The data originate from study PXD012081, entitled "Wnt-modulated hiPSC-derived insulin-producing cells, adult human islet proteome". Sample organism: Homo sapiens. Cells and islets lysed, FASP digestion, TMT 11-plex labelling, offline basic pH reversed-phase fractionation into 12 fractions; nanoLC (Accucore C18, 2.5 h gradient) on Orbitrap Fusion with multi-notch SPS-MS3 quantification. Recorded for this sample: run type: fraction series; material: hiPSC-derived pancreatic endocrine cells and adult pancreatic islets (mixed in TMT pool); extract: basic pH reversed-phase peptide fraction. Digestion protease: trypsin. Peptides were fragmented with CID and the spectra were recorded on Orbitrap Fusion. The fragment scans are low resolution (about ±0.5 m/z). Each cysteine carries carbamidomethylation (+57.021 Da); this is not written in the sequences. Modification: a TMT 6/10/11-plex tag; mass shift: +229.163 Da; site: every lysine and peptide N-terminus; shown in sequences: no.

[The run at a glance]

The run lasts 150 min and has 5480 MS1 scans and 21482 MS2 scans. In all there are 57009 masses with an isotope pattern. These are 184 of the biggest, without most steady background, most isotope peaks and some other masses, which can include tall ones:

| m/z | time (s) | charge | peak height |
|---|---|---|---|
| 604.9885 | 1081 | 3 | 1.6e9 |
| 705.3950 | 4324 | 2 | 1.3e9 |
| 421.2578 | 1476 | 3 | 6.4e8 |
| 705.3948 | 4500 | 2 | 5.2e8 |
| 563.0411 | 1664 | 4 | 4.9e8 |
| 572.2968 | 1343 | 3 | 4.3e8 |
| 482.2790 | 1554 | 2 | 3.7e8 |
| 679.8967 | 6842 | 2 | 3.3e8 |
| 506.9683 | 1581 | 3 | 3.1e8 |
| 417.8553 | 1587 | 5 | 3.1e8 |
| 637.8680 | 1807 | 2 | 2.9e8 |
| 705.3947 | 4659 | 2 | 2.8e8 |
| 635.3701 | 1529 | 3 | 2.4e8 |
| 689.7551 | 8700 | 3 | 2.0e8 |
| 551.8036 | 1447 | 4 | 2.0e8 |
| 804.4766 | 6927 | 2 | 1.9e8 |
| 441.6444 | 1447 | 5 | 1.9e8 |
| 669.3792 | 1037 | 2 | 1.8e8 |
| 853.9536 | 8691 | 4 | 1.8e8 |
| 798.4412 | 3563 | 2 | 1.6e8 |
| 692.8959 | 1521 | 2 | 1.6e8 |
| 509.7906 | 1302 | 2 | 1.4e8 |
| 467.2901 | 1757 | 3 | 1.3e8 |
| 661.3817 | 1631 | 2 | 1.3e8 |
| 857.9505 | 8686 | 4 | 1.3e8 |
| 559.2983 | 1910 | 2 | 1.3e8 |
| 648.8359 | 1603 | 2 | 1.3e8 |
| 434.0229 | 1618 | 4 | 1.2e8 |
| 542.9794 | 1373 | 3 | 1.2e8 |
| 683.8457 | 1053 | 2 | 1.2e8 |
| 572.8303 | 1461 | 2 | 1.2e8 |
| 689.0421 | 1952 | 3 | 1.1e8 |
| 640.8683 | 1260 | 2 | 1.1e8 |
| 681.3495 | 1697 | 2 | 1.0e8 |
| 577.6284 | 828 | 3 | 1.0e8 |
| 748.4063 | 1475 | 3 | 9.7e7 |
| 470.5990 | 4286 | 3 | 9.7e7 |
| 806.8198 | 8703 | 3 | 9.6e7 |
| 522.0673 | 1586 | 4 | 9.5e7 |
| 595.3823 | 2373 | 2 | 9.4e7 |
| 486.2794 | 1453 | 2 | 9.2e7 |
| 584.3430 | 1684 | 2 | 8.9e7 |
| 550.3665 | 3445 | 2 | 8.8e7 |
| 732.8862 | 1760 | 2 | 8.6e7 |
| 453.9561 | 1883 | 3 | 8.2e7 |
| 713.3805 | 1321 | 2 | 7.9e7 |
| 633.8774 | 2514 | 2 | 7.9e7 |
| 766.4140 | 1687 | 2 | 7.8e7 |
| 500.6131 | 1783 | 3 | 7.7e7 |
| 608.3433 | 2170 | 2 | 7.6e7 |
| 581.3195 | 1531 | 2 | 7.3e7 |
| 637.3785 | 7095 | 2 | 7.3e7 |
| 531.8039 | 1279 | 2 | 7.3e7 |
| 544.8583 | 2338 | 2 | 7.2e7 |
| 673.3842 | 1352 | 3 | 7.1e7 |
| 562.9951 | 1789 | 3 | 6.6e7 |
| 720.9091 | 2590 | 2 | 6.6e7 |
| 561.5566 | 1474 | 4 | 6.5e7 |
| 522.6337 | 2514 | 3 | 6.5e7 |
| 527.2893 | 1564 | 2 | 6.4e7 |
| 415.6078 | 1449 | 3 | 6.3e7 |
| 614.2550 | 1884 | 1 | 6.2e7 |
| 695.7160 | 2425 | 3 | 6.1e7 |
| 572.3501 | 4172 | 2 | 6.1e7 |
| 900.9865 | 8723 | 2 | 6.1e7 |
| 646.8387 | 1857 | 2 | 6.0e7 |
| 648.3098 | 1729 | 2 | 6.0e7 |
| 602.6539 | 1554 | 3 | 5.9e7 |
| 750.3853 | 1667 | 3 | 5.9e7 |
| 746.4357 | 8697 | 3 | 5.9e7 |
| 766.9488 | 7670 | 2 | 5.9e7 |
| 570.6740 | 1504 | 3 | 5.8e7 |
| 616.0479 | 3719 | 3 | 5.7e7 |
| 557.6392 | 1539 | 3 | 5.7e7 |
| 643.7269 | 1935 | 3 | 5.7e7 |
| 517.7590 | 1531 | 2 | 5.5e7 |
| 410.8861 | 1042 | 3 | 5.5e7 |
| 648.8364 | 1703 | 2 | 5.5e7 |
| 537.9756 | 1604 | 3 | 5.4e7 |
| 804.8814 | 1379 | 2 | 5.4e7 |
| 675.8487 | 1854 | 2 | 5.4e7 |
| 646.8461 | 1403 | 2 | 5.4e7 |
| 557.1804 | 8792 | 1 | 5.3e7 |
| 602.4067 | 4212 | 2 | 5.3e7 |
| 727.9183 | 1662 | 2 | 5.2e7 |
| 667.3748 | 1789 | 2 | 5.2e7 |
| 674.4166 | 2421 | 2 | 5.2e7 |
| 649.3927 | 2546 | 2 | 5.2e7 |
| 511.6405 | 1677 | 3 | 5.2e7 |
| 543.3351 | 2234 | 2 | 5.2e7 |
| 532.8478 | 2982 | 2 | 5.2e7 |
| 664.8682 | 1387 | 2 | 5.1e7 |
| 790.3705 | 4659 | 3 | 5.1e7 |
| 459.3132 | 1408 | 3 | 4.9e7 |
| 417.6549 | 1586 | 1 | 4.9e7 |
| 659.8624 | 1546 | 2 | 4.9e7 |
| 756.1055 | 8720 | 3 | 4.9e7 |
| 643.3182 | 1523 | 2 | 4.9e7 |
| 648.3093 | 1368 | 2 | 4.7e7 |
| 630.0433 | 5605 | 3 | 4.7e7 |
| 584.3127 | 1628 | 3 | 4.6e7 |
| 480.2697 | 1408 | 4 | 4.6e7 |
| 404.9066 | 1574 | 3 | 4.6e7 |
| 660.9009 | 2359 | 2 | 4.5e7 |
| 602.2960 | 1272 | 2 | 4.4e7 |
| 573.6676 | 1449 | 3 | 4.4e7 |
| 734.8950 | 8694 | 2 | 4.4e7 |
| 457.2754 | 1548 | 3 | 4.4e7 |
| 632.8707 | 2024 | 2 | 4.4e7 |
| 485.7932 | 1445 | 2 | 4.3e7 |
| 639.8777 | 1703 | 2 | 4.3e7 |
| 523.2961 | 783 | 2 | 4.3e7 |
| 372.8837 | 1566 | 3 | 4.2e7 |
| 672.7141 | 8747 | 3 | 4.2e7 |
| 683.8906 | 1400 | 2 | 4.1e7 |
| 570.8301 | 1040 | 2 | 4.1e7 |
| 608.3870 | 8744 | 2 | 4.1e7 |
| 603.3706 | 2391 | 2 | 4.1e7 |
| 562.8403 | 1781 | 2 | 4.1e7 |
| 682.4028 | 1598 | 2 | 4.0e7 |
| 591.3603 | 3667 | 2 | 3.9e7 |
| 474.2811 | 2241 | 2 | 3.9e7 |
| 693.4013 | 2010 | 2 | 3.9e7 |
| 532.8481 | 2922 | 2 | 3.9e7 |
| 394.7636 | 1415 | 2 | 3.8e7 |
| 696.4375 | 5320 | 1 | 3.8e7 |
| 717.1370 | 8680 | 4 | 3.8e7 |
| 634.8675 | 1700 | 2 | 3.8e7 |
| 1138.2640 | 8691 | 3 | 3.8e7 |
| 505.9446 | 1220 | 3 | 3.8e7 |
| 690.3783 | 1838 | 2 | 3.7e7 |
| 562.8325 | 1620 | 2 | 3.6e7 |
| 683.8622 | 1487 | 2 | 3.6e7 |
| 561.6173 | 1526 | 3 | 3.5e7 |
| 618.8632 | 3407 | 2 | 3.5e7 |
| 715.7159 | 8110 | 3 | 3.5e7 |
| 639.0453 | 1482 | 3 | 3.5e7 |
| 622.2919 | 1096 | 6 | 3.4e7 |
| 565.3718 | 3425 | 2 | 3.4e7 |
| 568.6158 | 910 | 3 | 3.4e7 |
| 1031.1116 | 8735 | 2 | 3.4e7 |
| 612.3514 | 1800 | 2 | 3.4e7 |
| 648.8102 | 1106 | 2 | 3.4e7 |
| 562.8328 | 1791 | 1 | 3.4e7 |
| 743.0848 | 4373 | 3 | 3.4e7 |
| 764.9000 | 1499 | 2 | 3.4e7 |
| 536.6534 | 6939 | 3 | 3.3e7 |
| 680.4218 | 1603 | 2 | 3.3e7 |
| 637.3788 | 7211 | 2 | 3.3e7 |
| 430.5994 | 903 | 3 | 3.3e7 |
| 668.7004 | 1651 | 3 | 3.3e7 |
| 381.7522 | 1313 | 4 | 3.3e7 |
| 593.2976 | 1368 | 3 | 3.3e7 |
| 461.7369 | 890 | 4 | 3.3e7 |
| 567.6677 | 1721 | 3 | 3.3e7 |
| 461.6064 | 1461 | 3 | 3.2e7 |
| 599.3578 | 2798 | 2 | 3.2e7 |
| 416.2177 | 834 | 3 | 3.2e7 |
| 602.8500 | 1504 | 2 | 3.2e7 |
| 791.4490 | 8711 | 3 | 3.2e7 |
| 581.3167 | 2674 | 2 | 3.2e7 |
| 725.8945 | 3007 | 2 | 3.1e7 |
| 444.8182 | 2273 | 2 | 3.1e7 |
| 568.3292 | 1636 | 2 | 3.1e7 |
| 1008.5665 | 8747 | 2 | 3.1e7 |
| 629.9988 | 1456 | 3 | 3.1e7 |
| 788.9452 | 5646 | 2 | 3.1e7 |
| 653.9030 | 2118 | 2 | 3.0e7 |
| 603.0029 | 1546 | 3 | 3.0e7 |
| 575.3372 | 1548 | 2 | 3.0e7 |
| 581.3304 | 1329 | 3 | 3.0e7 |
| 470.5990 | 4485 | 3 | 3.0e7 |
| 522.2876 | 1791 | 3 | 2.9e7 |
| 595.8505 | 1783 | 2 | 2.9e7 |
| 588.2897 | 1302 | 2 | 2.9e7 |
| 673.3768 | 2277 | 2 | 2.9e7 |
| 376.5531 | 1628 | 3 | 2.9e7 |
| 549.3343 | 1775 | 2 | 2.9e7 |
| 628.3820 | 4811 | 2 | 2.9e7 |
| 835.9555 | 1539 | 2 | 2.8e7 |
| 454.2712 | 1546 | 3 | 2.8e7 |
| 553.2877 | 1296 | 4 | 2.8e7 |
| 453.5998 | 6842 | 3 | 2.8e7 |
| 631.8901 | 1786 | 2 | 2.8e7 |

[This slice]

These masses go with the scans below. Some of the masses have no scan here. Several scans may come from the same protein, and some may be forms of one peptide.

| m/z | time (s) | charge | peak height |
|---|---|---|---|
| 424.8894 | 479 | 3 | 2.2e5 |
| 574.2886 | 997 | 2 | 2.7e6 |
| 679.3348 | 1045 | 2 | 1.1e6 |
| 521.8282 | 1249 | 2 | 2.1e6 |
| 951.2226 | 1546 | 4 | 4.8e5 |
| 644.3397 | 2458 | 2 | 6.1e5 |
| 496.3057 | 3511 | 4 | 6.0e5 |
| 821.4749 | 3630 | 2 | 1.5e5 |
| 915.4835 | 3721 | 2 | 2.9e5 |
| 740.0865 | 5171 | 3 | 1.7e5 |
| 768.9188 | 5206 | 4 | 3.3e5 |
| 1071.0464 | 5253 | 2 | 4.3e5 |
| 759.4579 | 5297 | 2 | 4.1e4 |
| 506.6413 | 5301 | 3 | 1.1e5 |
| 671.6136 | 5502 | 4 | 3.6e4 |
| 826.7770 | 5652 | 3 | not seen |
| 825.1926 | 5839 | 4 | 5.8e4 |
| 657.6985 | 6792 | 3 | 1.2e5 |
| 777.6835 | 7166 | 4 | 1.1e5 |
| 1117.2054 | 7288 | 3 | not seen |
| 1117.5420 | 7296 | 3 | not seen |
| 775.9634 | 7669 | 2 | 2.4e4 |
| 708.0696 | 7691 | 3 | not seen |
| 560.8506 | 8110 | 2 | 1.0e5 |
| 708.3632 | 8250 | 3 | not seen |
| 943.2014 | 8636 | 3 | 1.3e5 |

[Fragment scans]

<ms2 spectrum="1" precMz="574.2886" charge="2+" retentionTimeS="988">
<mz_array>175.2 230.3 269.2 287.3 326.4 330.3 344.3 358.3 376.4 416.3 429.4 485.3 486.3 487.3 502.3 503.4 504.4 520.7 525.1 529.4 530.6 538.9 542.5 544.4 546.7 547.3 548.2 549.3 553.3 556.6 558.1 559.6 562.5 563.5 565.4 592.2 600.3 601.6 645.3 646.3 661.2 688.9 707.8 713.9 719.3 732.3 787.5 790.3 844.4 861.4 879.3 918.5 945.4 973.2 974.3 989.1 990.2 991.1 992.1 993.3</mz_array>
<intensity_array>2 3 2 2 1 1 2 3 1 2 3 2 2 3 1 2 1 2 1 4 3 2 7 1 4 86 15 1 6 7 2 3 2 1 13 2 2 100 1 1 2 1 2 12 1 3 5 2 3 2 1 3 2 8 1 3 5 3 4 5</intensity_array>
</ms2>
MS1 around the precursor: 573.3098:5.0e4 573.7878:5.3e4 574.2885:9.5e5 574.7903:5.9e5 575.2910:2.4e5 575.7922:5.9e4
Peak identities: y1 +R at 175.2, y4 +WGE at 547.3, y8 at 861.4, b2 +GA at 358.3, b3 +A at 429.4, b4 +G at 486.3, b5 +D at 601.6, b6 +W at 787.5, y4-H2O at 529.4, p-H2O(2+) at 565.4, y4 isotope at 548.2
Interpretation: GAAGDWGER
ID confidence: very strong

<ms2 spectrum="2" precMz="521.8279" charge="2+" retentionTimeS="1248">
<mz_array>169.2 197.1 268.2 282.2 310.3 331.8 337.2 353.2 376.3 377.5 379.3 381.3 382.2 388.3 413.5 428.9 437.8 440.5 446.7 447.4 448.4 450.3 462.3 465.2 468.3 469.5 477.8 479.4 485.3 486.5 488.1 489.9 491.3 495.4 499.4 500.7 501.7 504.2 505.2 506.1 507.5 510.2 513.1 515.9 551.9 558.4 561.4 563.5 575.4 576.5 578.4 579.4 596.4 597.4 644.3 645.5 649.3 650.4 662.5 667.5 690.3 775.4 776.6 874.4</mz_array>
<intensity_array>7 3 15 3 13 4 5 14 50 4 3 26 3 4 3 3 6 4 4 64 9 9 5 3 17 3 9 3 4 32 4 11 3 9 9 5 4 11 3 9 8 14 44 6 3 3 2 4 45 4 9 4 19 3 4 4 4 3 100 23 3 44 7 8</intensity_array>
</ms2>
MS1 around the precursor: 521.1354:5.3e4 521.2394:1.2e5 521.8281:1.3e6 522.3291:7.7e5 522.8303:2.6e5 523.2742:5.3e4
Peak identities: -
Interpretation: none found

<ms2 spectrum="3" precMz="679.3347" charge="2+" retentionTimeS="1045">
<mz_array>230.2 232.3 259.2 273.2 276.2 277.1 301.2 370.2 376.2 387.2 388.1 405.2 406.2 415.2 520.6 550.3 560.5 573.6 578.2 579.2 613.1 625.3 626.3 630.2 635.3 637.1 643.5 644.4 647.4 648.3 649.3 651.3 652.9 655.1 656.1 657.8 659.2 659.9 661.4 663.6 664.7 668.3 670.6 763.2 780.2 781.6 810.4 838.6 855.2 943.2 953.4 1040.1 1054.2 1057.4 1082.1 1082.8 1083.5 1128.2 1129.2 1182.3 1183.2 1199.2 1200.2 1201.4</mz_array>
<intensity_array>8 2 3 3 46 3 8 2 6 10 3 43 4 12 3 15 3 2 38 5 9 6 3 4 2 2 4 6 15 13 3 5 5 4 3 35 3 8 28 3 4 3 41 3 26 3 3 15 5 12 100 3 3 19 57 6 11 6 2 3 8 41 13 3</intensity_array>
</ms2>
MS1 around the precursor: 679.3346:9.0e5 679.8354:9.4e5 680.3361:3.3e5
Peak identities: y2 +TR at 276.2, y3 +E at 405.2, y6 +PYD at 780.2, y7 +Y at 943.2, y8 +N at 1057.4, b1 +A at 301.2, b2 +N at 415.2, b3 +Y at 578.2, b5 +PY at 838.6, b6 +D at 953.4, y6-NH3 at 763.2, a1 at 273.2, a3 at 550.3, a4 at 647.4, a5 at 810.4, a2 or y3-H2O at 387.2, p-H2O(2+) at 670.6, y3 isotope at 406.2, b3 isotope at 579.2
Interpretation: ANYPYDETR
ID confidence: very strong

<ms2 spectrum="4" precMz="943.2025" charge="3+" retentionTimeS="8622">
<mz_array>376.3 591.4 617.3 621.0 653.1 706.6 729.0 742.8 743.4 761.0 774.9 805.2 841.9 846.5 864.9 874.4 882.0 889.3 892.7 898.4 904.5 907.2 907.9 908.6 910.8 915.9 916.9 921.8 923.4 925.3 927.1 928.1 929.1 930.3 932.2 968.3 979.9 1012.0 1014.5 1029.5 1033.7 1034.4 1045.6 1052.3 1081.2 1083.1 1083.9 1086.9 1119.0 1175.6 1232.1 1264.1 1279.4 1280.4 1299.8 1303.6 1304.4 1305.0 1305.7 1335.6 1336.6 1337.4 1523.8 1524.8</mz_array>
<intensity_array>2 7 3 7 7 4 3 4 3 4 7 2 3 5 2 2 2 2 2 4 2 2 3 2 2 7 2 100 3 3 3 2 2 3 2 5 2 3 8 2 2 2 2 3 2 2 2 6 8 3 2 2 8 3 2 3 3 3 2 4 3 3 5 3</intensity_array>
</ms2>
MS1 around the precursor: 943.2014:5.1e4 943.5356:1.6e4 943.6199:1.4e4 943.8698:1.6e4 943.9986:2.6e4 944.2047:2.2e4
Peak identities: y1 +K at 376.3, y3 +SQ at 591.4, y6 +YVD at 968.3, y9 +PTI at 1279.4, y11 +PF at 1523.8, b7 at 1175.6, b10(2+) +EPF at 774.9, b13(2+) +PTI at 930.3, b14(2+) +Y at 1012.0, b16(2+) +VD at 1119.0, b13-H2O(2+) or b13-NH3(2+) at 921.8, y9 isotope at 1280.4, y11 isotope at 1524.8
Interpretation: ALM[Oxidation]TVGKEPFPTIYVDSQK
ID confidence: very strong

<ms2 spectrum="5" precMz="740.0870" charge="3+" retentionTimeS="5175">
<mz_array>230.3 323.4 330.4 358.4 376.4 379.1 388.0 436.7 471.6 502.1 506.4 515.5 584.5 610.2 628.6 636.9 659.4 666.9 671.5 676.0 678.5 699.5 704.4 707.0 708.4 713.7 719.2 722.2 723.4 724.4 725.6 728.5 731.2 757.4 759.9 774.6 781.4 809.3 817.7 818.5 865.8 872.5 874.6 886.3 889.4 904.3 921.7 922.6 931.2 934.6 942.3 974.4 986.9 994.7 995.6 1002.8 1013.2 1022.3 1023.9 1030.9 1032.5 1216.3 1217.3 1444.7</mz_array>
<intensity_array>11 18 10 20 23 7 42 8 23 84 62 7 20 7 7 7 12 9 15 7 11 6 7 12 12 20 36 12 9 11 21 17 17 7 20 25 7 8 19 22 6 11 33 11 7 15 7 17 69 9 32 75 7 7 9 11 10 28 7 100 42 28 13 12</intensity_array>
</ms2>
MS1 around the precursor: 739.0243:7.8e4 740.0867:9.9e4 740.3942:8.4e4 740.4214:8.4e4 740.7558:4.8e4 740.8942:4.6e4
Peak identities: y1 +K at 376.4, y3(2+) +LR at 323.4, y4 +E at 774.6, y4(2+) at 388.0, y6 +LD at 1002.8, y6(2+) at 502.1, y8(2+) +TD at 610.2, y9(2+) +N at 666.9, y10(2+) +Q at 731.2, y13(2+) +LSS at 874.6, y14(2+) +L at 931.2, b1 +Q at 358.4, b3 +LL at 584.5, b4 +S at 671.5, b11 at 1444.7, y2-NH3 at 515.5, y3-NH3 at 628.6, y5-NH3 at 872.5, y13-H2O(2+) at 865.8
Interpretation: QLLSSQNTDLDELRK
ID confidence: very strong

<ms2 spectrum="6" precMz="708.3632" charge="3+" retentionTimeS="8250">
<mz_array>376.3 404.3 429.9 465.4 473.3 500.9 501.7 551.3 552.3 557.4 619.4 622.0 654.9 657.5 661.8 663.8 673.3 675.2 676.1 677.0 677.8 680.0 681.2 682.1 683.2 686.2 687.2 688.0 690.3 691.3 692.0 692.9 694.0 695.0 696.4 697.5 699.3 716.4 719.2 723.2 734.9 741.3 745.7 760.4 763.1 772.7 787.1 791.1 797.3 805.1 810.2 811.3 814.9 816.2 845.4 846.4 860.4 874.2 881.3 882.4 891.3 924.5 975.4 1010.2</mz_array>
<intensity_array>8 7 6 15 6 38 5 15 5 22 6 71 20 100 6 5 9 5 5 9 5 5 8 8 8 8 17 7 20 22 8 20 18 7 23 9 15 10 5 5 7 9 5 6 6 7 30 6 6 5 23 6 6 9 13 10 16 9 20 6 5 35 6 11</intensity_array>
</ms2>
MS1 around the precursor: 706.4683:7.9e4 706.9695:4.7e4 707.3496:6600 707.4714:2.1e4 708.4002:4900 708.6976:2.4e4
Peak identities: y4 at 551.3, y6 +VC at 810.2, y7 +A at 881.3, y8 +E at 1010.2, b6(2+) at 465.4, b7(2+) +A at 500.9, b8(2+) +L at 557.4, b9(2+) +E at 622.0, b10(2+) +A at 657.5, b12(2+) +VC at 787.1, b13(2+) +F at 860.4, b14(2+) +Q at 924.5, y4 isotope at 552.3, y6 isotope at 811.3, y7 isotope at 882.4
Interpretation: CHIAFAALEAVCFQTR
ID confidence: very strong

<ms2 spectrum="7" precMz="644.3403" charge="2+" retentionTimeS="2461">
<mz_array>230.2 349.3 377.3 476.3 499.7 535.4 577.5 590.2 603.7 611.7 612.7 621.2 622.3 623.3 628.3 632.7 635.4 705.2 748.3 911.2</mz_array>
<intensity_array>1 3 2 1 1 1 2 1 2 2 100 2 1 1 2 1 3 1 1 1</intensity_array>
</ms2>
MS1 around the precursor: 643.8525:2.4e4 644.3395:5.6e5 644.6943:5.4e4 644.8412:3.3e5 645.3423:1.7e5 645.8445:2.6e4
Peak identities: a1 at 349.3, p-H2O(2+) at 635.4
Interpretation: FVTM[Oxidation]GNFAR
ID confidence: strong

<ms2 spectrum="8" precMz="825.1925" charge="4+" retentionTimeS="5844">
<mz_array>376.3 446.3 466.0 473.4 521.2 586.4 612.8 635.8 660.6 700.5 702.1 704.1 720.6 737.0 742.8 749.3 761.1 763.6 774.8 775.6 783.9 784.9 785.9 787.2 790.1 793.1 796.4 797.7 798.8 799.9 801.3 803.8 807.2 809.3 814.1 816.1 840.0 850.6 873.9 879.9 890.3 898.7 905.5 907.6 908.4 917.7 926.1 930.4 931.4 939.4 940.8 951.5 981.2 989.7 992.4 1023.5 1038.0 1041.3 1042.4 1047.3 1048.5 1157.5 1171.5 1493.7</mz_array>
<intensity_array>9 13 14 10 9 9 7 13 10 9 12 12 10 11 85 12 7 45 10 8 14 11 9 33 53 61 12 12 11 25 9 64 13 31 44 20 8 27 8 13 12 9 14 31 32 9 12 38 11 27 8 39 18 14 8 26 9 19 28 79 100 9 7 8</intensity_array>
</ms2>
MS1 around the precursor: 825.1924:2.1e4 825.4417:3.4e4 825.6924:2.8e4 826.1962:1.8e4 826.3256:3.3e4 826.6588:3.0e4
Peak identities: y1 +K at 376.3, y6 at 939.4, y9(2+) +AGR at 612.8, y11(2+) +FI at 742.8, y12(2+) +D at 799.9, y16(3+) at 749.3, y17(3+) +Y at 803.8, y21(3+) at 951.5, b2 +TD at 446.3, b10(2+) at 793.1, b11(2+) +D at 850.6, b12(2+) +D at 908.4, b14(2+) +FI at 1038.0, b17(3+) +AGR at 787.2, y2-H2O at 521.2
Interpretation: TDTLTEYSSKDDFIAGRPTTTYK
ID confidence: very strong

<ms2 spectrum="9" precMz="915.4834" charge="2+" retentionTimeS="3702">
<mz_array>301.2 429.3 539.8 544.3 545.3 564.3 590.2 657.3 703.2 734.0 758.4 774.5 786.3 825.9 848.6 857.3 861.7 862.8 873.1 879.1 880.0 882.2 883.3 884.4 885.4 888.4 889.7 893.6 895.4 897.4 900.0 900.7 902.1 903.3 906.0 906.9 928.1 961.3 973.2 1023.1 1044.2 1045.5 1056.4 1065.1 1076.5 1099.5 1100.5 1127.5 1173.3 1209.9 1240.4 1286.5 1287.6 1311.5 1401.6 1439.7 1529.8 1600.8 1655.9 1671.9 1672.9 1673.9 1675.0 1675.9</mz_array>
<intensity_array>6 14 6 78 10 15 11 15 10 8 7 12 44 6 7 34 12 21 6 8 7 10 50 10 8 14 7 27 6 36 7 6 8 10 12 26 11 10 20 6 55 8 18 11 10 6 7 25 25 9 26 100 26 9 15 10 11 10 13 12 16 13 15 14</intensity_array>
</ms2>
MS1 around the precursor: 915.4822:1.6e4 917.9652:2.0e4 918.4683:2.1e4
Peak identities: y5 at 590.2, y6 +L at 703.2, y8 +QA at 902.1, y9 +A at 973.2, y10 +A at 1044.2, y11 +E at 1173.3, y12 +L at 1286.5, y13 +D at 1401.6, y14 +Q at 1529.8, b1 +A at 301.2, b2 +Q at 429.3, b3 +D at 544.3, b4 +L at 657.3, b5 +E at 786.3, b6 +A at 857.3, b7 +A at 928.1, b8 +Q at 1056.4, b9 +A at 1127.5, b10 +L at 1240.4, b11 +A at 1311.5, b12 +Q at 1439.7, b14 +SE at 1655.9, a5 at 758.4, a9 at 1099.5, b3 isotope at 545.3, y12 isotope at 1287.6
Interpretation: AQDLEAAQALAQSER
ID confidence: very strong

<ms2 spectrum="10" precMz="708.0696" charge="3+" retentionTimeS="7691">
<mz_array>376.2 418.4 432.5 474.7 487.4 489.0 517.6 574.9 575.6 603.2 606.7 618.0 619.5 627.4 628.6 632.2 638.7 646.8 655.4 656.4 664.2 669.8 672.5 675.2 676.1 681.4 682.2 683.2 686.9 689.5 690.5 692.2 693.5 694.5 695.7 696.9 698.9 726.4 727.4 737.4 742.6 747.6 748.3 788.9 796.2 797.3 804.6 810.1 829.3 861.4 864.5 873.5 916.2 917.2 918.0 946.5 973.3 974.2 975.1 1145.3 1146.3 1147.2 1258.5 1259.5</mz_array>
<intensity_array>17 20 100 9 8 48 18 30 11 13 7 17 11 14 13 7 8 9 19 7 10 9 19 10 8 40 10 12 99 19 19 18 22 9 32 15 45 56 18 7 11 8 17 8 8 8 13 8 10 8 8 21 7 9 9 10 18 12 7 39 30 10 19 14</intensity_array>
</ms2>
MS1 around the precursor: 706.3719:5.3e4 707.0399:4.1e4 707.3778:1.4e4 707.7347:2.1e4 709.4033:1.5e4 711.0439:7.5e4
Peak identities: y5 at 627.4, y7 +SD at 829.3, y8 +S at 916.2, y9 +G at 973.3, y11 +GD at 1145.3, y12 +L at 1258.5, b5 at 655.4, b6 +A at 726.4, b7(2+) +H at 432.5, b8(2+) +L at 489.0, b9(2+) +G at 517.6, b11(2+) +DG at 603.2, b12(2+) +S at 646.8, b13(2+) +S at 690.5, b14(2+) +D at 747.6, b15(2+) +L at 804.6, b13-H2O(2+) at 681.4, b10(2+) or y17(3+) at 574.9, y17(2+) or b16(2+) at 861.4, b5 isotope at 656.4, b6 isotope at 727.4, y11 isotope at 1146.3, y12 isotope at 1259.5
Interpretation: GLSPAAHLGDGSSDLILIR at M+1
ID confidence: very strong

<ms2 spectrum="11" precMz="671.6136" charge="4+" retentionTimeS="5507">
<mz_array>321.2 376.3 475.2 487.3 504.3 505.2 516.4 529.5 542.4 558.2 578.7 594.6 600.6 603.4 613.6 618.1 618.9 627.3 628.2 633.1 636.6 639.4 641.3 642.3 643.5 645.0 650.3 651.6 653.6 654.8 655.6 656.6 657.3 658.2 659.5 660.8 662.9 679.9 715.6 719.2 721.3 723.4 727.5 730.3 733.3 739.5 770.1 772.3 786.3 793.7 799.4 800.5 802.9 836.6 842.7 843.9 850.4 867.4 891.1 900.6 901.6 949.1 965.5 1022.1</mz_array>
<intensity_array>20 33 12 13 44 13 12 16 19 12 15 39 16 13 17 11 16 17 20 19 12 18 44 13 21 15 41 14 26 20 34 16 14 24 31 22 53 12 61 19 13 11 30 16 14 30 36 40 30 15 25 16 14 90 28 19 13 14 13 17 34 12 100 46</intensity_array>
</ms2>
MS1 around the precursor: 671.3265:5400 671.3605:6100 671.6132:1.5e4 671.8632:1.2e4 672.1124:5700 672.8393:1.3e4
Peak identities: y1 +K at 376.3, y2 +Q at 504.3, y3 +H at 641.3, b3 +LAD at 529.5, b11(2+) at 658.2, b12(2+) +D at 715.6, b13(2+) +L at 772.3, b14(2+) +E at 836.6, b16(2+) +EE at 965.5, b17(2+) +I at 1022.1, b18(3+) +H at 727.5, b19(3+) +Q at 770.1, y2 isotope at 505.2, y3 isotope at 642.3
Interpretation: LADRESALASADLEEEIHQK
ID confidence: very strong

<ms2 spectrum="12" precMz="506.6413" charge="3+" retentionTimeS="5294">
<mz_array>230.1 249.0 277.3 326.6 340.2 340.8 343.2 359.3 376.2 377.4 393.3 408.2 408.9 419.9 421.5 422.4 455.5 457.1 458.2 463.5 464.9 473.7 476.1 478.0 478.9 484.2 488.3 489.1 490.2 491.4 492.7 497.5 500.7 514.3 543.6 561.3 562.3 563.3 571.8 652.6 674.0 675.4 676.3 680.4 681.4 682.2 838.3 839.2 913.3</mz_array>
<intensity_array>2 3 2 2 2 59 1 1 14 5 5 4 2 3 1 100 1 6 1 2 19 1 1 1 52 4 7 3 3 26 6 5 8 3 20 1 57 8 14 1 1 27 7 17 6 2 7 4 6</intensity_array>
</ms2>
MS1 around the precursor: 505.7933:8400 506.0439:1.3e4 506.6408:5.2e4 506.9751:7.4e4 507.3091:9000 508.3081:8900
Peak identities: y1 +K at 376.2, y2 +D at 491.4, y3 +A at 562.3, y4 +I at 675.4, y5(2+) +Y at 419.9, y6(2+) +H at 488.3, b4 at 680.4, b4(2+) at 340.8, b5(2+) +Y at 422.4, b6(2+) +I at 478.9, b7(2+) +A at 514.3, b8(2+) +D at 571.8, y3 isotope at 563.3, y4 isotope at 676.3, b4 isotope at 681.4
Interpretation: SILHYIADK
ID confidence: very strong

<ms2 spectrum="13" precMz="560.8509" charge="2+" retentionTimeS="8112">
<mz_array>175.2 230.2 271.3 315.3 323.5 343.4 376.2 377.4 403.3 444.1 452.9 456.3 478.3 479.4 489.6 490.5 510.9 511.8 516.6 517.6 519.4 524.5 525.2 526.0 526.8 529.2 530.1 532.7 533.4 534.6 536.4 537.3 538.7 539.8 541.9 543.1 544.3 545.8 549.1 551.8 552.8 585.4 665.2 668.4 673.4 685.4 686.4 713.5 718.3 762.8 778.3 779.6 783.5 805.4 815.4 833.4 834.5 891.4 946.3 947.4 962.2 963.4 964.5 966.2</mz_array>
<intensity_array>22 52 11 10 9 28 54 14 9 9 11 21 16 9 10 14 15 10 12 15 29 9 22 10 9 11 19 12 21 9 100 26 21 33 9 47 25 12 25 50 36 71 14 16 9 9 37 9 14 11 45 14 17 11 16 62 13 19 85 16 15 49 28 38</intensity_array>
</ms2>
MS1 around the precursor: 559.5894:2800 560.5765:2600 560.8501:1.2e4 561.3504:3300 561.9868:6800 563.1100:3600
Peak identities: y1 +R at 175.2, y4 +TFL at 536.4, y6 +LE at 778.3, b2 +LL at 456.3, b3 +E at 585.4, b4 +T at 686.4, b5 +F at 833.4, b4-H2O at 668.4, b5-H2O at 815.4, a1 at 315.3, p-H2O(2+) at 551.8, y4 isotope at 537.3, b5 isotope at 834.5
Interpretation: LLETFLR
ID confidence: very strong

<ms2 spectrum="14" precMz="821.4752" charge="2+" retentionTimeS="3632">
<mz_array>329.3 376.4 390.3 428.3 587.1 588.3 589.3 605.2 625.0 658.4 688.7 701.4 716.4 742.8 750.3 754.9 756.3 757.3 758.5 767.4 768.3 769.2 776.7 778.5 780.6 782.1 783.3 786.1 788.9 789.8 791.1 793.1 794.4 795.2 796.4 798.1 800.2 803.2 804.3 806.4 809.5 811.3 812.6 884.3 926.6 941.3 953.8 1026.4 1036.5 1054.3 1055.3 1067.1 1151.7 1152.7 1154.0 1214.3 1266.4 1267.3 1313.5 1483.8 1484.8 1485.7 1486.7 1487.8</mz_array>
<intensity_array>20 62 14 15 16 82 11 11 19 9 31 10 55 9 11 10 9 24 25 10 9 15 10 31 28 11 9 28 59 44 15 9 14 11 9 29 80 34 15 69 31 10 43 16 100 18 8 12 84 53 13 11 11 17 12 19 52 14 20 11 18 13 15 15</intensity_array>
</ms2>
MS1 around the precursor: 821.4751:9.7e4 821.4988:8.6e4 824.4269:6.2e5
Peak identities: y1 +K at 376.4, y4 +LPD at 701.4, y5 +G at 758.5, y7 +PA at 926.6, y10 +VCQ at 1313.5, b1 +V at 329.3, b2 +V at 428.3, b4 +CQ at 716.4, b6 +PA at 884.3, b7 +G at 941.3, b9 +LP at 1151.7, b8-H2O at 1036.5, y3 or b3 at 588.3, y8 or b8 at 1054.3, p-H2O(2+) at 812.6
Interpretation: VVCQPAGLPDK
ID confidence: very strong

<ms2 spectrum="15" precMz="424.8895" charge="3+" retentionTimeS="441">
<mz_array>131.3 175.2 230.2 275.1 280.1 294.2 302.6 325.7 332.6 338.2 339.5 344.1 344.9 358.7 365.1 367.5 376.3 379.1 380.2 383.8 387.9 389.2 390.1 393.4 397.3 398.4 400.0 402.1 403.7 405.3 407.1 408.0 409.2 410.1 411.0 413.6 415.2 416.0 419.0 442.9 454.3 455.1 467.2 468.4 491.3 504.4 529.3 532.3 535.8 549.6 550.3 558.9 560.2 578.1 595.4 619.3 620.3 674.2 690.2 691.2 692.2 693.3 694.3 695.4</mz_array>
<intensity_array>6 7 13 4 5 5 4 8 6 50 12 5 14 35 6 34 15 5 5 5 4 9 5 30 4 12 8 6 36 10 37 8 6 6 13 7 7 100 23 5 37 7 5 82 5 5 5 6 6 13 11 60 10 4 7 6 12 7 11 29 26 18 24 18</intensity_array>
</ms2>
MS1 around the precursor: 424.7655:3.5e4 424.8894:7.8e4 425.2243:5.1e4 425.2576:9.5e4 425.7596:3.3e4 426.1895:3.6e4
Peak identities: y1 +R at 175.2, y2 +Y at 338.2, y3 +E at 467.2, y4 +Q at 595.4, b1 +Y at 393.4, b4(2+) +REQ at 403.7, b5(2+) +E at 468.4, b2 or b6(2+) at 549.6, p-H2O(3+) at 419.0
Interpretation: YREQEYR
ID confidence: strong

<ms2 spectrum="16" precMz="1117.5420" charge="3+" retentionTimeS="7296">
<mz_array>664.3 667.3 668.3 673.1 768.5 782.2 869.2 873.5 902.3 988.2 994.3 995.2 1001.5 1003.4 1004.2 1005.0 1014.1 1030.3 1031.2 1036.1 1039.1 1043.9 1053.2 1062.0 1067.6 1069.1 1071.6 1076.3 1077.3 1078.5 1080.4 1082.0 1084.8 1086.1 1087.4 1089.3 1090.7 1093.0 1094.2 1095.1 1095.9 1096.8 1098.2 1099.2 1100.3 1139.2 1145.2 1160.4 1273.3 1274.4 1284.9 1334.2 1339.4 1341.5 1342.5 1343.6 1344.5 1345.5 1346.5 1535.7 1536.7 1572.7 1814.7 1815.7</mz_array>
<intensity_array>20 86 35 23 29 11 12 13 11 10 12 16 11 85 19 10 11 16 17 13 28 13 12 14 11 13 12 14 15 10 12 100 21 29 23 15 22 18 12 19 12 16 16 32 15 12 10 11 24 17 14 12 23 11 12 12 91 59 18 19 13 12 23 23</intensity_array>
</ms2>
Peak identities: y6 at 667.3, y7 +D at 782.2, y14 at 1535.7, y14(2+) at 768.5, y18(2+) at 1003.4, y19(2+) +A at 1039.1, y21(2+) +DQ at 1160.4, b6 at 902.3, b10 at 1344.5, b12 +PM at 1572.7, b14 +LE at 1814.7, b21(2+) at 1284.9, b22(2+) +D at 1342.5, y6 isotope at 668.3, b10 isotope at 1345.5, y14 isotope at 1536.7, b14 isotope at 1815.7
Interpretation: TENQSIQDQAPMLEGPQNGWNDPPALNR at M+1
ID confidence: strong

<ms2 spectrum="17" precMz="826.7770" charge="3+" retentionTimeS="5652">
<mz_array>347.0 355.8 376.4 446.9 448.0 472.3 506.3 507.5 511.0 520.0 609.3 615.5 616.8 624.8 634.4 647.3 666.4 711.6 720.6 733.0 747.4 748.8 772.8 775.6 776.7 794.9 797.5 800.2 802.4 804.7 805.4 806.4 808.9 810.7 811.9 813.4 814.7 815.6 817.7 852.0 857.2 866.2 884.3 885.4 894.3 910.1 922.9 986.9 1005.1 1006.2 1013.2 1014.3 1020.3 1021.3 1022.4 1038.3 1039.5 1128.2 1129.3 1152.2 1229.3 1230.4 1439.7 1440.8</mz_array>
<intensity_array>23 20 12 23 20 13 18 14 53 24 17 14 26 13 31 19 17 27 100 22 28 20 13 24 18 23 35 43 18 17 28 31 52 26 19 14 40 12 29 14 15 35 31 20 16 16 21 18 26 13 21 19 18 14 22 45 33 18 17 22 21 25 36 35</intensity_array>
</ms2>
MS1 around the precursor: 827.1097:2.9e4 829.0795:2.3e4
Peak identities: y4 at 506.3, y5 +Q at 634.4, y6 +L at 747.4, y8(2+) +EH at 507.5, y12 at 1439.7, y12(2+) at 720.6, b2 +NQ at 472.3, b3 +H at 609.3, b4(2+) +T at 355.8, b7 +LSQ at 1038.3, b7(2+) at 520.0, b9(2+) +PL at 624.8, b11(2+) +TD at 733.0, b12(2+) +E at 797.5, b13(2+) +H at 866.2, b14(2+) +L at 922.9, b15(2+) +Q at 986.9, b16(2+) +A at 1022.4, b18(2+) +LF at 1152.2, b5-H2O at 805.4, b5-NH3 at 806.4, b10-H2O(2+) at 666.4, y10(2+) or b14(3+) at 615.5, y7 or y15(2+) at 884.3, b16-H2O(2+) or y8 at 1013.2, y12 isotope at 1440.8
Interpretation: NQHTLSQPLTDEHLQALFR at M+1
ID confidence: very strong

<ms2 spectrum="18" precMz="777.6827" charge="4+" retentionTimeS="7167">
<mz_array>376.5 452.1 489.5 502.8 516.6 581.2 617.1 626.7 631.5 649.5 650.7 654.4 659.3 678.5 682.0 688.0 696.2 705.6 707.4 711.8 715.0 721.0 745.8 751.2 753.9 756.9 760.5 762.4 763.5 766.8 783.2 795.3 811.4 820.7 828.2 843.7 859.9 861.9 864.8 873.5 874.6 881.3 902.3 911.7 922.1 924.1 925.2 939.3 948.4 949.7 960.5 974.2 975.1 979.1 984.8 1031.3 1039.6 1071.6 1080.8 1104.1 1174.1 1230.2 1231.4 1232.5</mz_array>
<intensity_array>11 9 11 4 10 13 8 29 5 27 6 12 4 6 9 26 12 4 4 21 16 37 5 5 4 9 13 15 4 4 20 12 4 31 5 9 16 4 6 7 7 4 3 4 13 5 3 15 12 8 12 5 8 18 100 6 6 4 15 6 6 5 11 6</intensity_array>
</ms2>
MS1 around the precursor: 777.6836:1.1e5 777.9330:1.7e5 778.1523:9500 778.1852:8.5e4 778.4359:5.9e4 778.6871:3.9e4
Peak identities: y1 +K at 376.5, y2 +L at 489.5, y3 +C at 649.5, y4 +L at 762.4, y5 +W at 948.4, y9(2+) at 795.3, y10(2+) +E at 859.9, y11(2+) +E at 924.1, y17(3+) at 922.1, b4(2+) at 452.1, b5(2+) +E at 516.6, b6(2+) +E at 581.2, b8(2+) +TE at 696.2, b9(2+) +E at 760.5, b10(2+) +K at 939.3, b10(3+) at 626.7, b12(2+) +PS at 1031.3, b12(3+) at 688.0, b13(2+) +V at 1080.8, b13(3+) at 721.0, b15(2+) +WL at 1230.2, b15(3+) at 820.7, y3 isotope at 650.7, y4 isotope at 763.5
Interpretation: DKAEEETEEKPSVWLCLK
ID confidence: very strong

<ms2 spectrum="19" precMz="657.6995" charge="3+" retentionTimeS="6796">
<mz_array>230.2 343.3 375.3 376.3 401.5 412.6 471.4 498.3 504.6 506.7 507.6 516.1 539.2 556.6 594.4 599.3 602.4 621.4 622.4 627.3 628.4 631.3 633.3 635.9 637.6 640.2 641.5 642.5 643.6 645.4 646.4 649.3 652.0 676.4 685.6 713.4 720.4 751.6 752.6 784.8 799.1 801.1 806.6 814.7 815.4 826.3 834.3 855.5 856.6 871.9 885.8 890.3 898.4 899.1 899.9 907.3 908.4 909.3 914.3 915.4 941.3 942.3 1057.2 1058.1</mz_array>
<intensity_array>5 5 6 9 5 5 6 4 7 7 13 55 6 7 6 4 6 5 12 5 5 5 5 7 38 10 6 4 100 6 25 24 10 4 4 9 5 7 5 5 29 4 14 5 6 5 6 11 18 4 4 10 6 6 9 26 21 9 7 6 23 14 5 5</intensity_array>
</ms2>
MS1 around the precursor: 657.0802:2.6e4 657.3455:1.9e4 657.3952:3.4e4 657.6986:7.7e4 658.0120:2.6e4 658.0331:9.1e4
Peak identities: y3 +LSR at 375.3, y5 +EE at 633.3, y8(2+) +QLR at 516.1, b1 +I at 343.3, b2 +Q at 471.4, b3 +Q at 599.3, b4 +N at 713.4, b11(2+) at 799.1, b12(2+) +L at 855.5, b13(2+) +S at 899.1, p-H2O(3+) at 652.0
Interpretation: IQQNLDQLREELSR
ID confidence: very strong

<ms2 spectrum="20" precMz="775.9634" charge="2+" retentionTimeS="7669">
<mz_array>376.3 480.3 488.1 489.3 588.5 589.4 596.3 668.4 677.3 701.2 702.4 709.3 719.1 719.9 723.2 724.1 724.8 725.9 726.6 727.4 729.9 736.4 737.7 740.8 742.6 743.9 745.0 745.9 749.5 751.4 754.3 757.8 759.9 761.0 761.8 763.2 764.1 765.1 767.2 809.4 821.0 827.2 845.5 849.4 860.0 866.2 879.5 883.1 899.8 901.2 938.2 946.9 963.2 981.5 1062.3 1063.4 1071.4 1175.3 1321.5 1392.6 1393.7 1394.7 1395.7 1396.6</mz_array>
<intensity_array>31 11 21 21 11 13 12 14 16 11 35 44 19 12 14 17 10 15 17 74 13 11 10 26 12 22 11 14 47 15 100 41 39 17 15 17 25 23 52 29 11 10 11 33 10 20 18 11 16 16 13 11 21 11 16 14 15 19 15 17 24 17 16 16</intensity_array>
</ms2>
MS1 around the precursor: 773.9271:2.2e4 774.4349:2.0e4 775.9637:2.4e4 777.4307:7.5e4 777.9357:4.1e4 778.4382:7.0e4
Peak identities: y1 +K at 376.3, y2 +I at 489.3, y3 +V at 588.5, y4 +N at 702.4, b2 +EE at 488.1, b3 +T at 589.4, y5 or b5 at 849.4, p-H2O(2+) at 767.2
Interpretation: EETLFNVIK
ID confidence: very strong

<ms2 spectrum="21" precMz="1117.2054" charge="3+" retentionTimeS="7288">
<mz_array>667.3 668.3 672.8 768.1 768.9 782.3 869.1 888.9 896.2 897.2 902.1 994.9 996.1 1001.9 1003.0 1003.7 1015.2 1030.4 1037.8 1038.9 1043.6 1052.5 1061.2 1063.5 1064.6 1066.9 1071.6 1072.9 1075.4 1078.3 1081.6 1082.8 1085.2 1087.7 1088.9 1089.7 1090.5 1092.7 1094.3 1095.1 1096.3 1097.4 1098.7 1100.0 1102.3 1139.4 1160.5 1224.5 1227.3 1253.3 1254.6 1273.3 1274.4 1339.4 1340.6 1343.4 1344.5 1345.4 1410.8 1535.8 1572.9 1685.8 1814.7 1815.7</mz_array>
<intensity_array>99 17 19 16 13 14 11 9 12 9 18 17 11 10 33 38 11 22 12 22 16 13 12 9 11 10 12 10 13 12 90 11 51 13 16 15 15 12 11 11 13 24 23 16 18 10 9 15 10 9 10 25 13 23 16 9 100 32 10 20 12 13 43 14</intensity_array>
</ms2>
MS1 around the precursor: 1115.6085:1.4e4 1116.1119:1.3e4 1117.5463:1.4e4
Peak identities: y6 at 667.3, y7 +D at 782.3, y10 +GWN at 1139.4, y14(2+) at 768.1, y18(2+) at 1003.7, y19(2+) +A at 1038.9, y21(2+) +DQ at 1160.5, y22(2+) +Q at 1224.5, b7 at 1030.4, b10 +DQA at 1344.5, b13 +PML at 1685.8, b14 +E at 1814.7, y6 isotope at 668.3, b10 isotope at 1345.4, b14 isotope at 1815.7
Interpretation: TENQSIQDQAPMLEGPQNGWNDPPALNR
ID confidence: strong

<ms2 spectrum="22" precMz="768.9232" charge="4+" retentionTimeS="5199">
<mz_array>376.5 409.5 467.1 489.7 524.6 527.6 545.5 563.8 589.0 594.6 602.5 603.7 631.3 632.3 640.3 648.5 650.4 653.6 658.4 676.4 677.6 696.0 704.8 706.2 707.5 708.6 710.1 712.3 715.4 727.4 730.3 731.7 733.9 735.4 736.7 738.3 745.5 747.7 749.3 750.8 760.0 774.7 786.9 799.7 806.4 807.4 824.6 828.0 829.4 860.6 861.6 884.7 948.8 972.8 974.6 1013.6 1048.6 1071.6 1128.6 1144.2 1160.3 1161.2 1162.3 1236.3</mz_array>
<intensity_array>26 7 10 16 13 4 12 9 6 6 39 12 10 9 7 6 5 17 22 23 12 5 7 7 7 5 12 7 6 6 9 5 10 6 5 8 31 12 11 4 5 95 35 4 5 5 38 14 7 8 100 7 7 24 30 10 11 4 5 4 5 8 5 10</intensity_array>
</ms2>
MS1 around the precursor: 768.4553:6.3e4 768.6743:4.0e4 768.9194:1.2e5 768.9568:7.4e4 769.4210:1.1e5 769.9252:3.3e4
Peak identities: y1 +K at 376.5, y3 +PE at 602.5, y4 +I at 715.4, y11(2+) at 828.0, y12(2+) +I at 884.7, y14(2+) +EE at 1013.6, y14(3+) at 676.4, y16(2+) +DD at 1128.6, b3(2+) +KDD at 409.5, b4(2+) +D at 467.1, b5(2+) +D at 524.6, b6(2+) +E at 589.0, b7(2+) +E at 653.6, b8(2+) +I at 710.1, b9(2+) +G at 738.3, b14(3+) at 749.3, b15(3+) +L at 786.9, b16(2+) +I at 1236.3, b16(3+) at 824.6, y3 isotope at 603.7
Interpretation: KDDDDEEIGGPKEELIPEK
ID confidence: very strong

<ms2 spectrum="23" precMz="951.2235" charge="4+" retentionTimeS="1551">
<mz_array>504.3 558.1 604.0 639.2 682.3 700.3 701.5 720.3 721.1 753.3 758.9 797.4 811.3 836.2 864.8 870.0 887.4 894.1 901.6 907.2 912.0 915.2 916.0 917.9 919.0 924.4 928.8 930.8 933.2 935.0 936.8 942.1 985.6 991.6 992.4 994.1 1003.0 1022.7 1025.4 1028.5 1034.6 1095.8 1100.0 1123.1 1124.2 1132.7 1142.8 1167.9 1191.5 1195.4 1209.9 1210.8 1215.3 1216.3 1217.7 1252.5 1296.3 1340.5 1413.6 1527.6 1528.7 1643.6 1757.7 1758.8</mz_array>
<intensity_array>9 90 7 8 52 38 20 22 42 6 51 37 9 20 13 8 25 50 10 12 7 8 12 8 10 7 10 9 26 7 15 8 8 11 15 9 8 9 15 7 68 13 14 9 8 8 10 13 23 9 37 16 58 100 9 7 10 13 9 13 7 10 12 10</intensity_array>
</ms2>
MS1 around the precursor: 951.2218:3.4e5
Peak identities: y2 +QK at 504.3, y4 +PV at 700.3, y8(2+) at 836.2, y11(2+) +EED at 1022.7, y13(3+) +DD at 758.9, y14(2+) +D at 1195.4, y14(3+) at 797.4, y15(2+) +D at 1252.5, y16(2+) +S at 1296.3, y16(3+) at 864.8, y18(3+) +ES at 936.8, y23(3+) at 1095.8, b13 at 1527.6, b15 +DD at 1757.7, b22(3+) at 1034.6, b24(3+) +PV at 1100.0, b25(3+) +Q at 1142.8, y4-H2O at 682.3, y24-H2O(3+) at 1132.7, b16-H2O(2+) at 935.0, y6-H2O or y25(3+) at 1167.9, y4 isotope at 701.5, b13 isotope at 1528.7, b15 isotope at 1758.8
Interpretation: ASESSSSEESSDDDDEEDQKKQPVQK at M+1
ID confidence: very strong

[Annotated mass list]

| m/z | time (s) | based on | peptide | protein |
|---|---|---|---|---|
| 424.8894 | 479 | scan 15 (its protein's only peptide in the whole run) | YREQEYR | PPIG (rests on one peptide) |
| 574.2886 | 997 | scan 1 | GAAGDWGER | NOLC1 |
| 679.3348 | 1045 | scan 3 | ANYPYDETR | CPE |
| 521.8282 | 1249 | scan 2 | unknown | - |
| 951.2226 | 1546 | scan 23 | ASESSSSEESSDDDDEEDQKKQPVQK at M+1 | NOLC1 |
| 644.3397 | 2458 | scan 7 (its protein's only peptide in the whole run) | FVTM[Oxidation]GNFAR | DNAAF10 (rests on one peptide) |
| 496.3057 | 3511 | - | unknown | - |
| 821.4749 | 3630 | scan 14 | VVCQPAGLPDK | USP34 |
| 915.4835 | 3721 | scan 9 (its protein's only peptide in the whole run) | AQDLEAAQALAQSER | MYO5B (rests on one peptide) |
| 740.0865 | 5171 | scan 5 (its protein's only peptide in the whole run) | QLLSSQNTDLDELRK | TBC1D22B (rests on one peptide) |
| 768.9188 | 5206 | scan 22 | KDDDDEEIGGPKEELIPEK | NAA15 |
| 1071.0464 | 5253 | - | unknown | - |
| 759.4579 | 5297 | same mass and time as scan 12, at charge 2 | SILHYIADK | GSTA4 |
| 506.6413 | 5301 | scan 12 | SILHYIADK | GSTA4 |
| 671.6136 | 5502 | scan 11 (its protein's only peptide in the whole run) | LADRESALASADLEEEIHQK | RBM34 (rests on one peptide) |
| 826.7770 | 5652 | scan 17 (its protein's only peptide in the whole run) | NQHTLSQPLTDEHLQALFR at M+1 | EPM2AIP1 (rests on one peptide) |
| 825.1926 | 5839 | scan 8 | TDTLTEYSSKDDFIAGRPTTTYK | ADGRL3 |
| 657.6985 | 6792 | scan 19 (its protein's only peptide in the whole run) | IQQNLDQLREELSR | APOA5 (rests on one peptide) |
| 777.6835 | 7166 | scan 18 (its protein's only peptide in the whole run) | DKAEEETEEKPSVWLCLK | USP16 (rests on one peptide) |
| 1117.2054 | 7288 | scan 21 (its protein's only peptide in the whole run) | TENQSIQDQAPMLEGPQNGWNDPPALNR | SEC31A (rests on one peptide) |
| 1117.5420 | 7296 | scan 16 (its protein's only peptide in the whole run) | TENQSIQDQAPMLEGPQNGWNDPPALNR at M+1 | SEC31A (rests on one peptide) |
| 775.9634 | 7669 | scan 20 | EETLFNVIK | ITPR3 |
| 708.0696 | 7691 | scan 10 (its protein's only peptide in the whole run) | GLSPAAHLGDGSSDLILIR at M+1 | CERK (rests on one peptide) |
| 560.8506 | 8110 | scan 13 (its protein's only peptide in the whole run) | LLETFLR | XKR7 (rests on one peptide) |
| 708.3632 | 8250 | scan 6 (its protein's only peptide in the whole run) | CHIAFAALEAVCFQTR | GK3 (or a close relative) (rests on one peptide) |
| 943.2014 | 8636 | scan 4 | ALM[Oxidation]TVGKEPFPTIYVDSQK | NARS1 |

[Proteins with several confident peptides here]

- Scans 1 and 23: 2 peptides of Nucleolar and coiled-body phosphoprotein 1 (NOLC1, Q14978). These scans cover residues 123-148 and 649-657 of its 699 residues.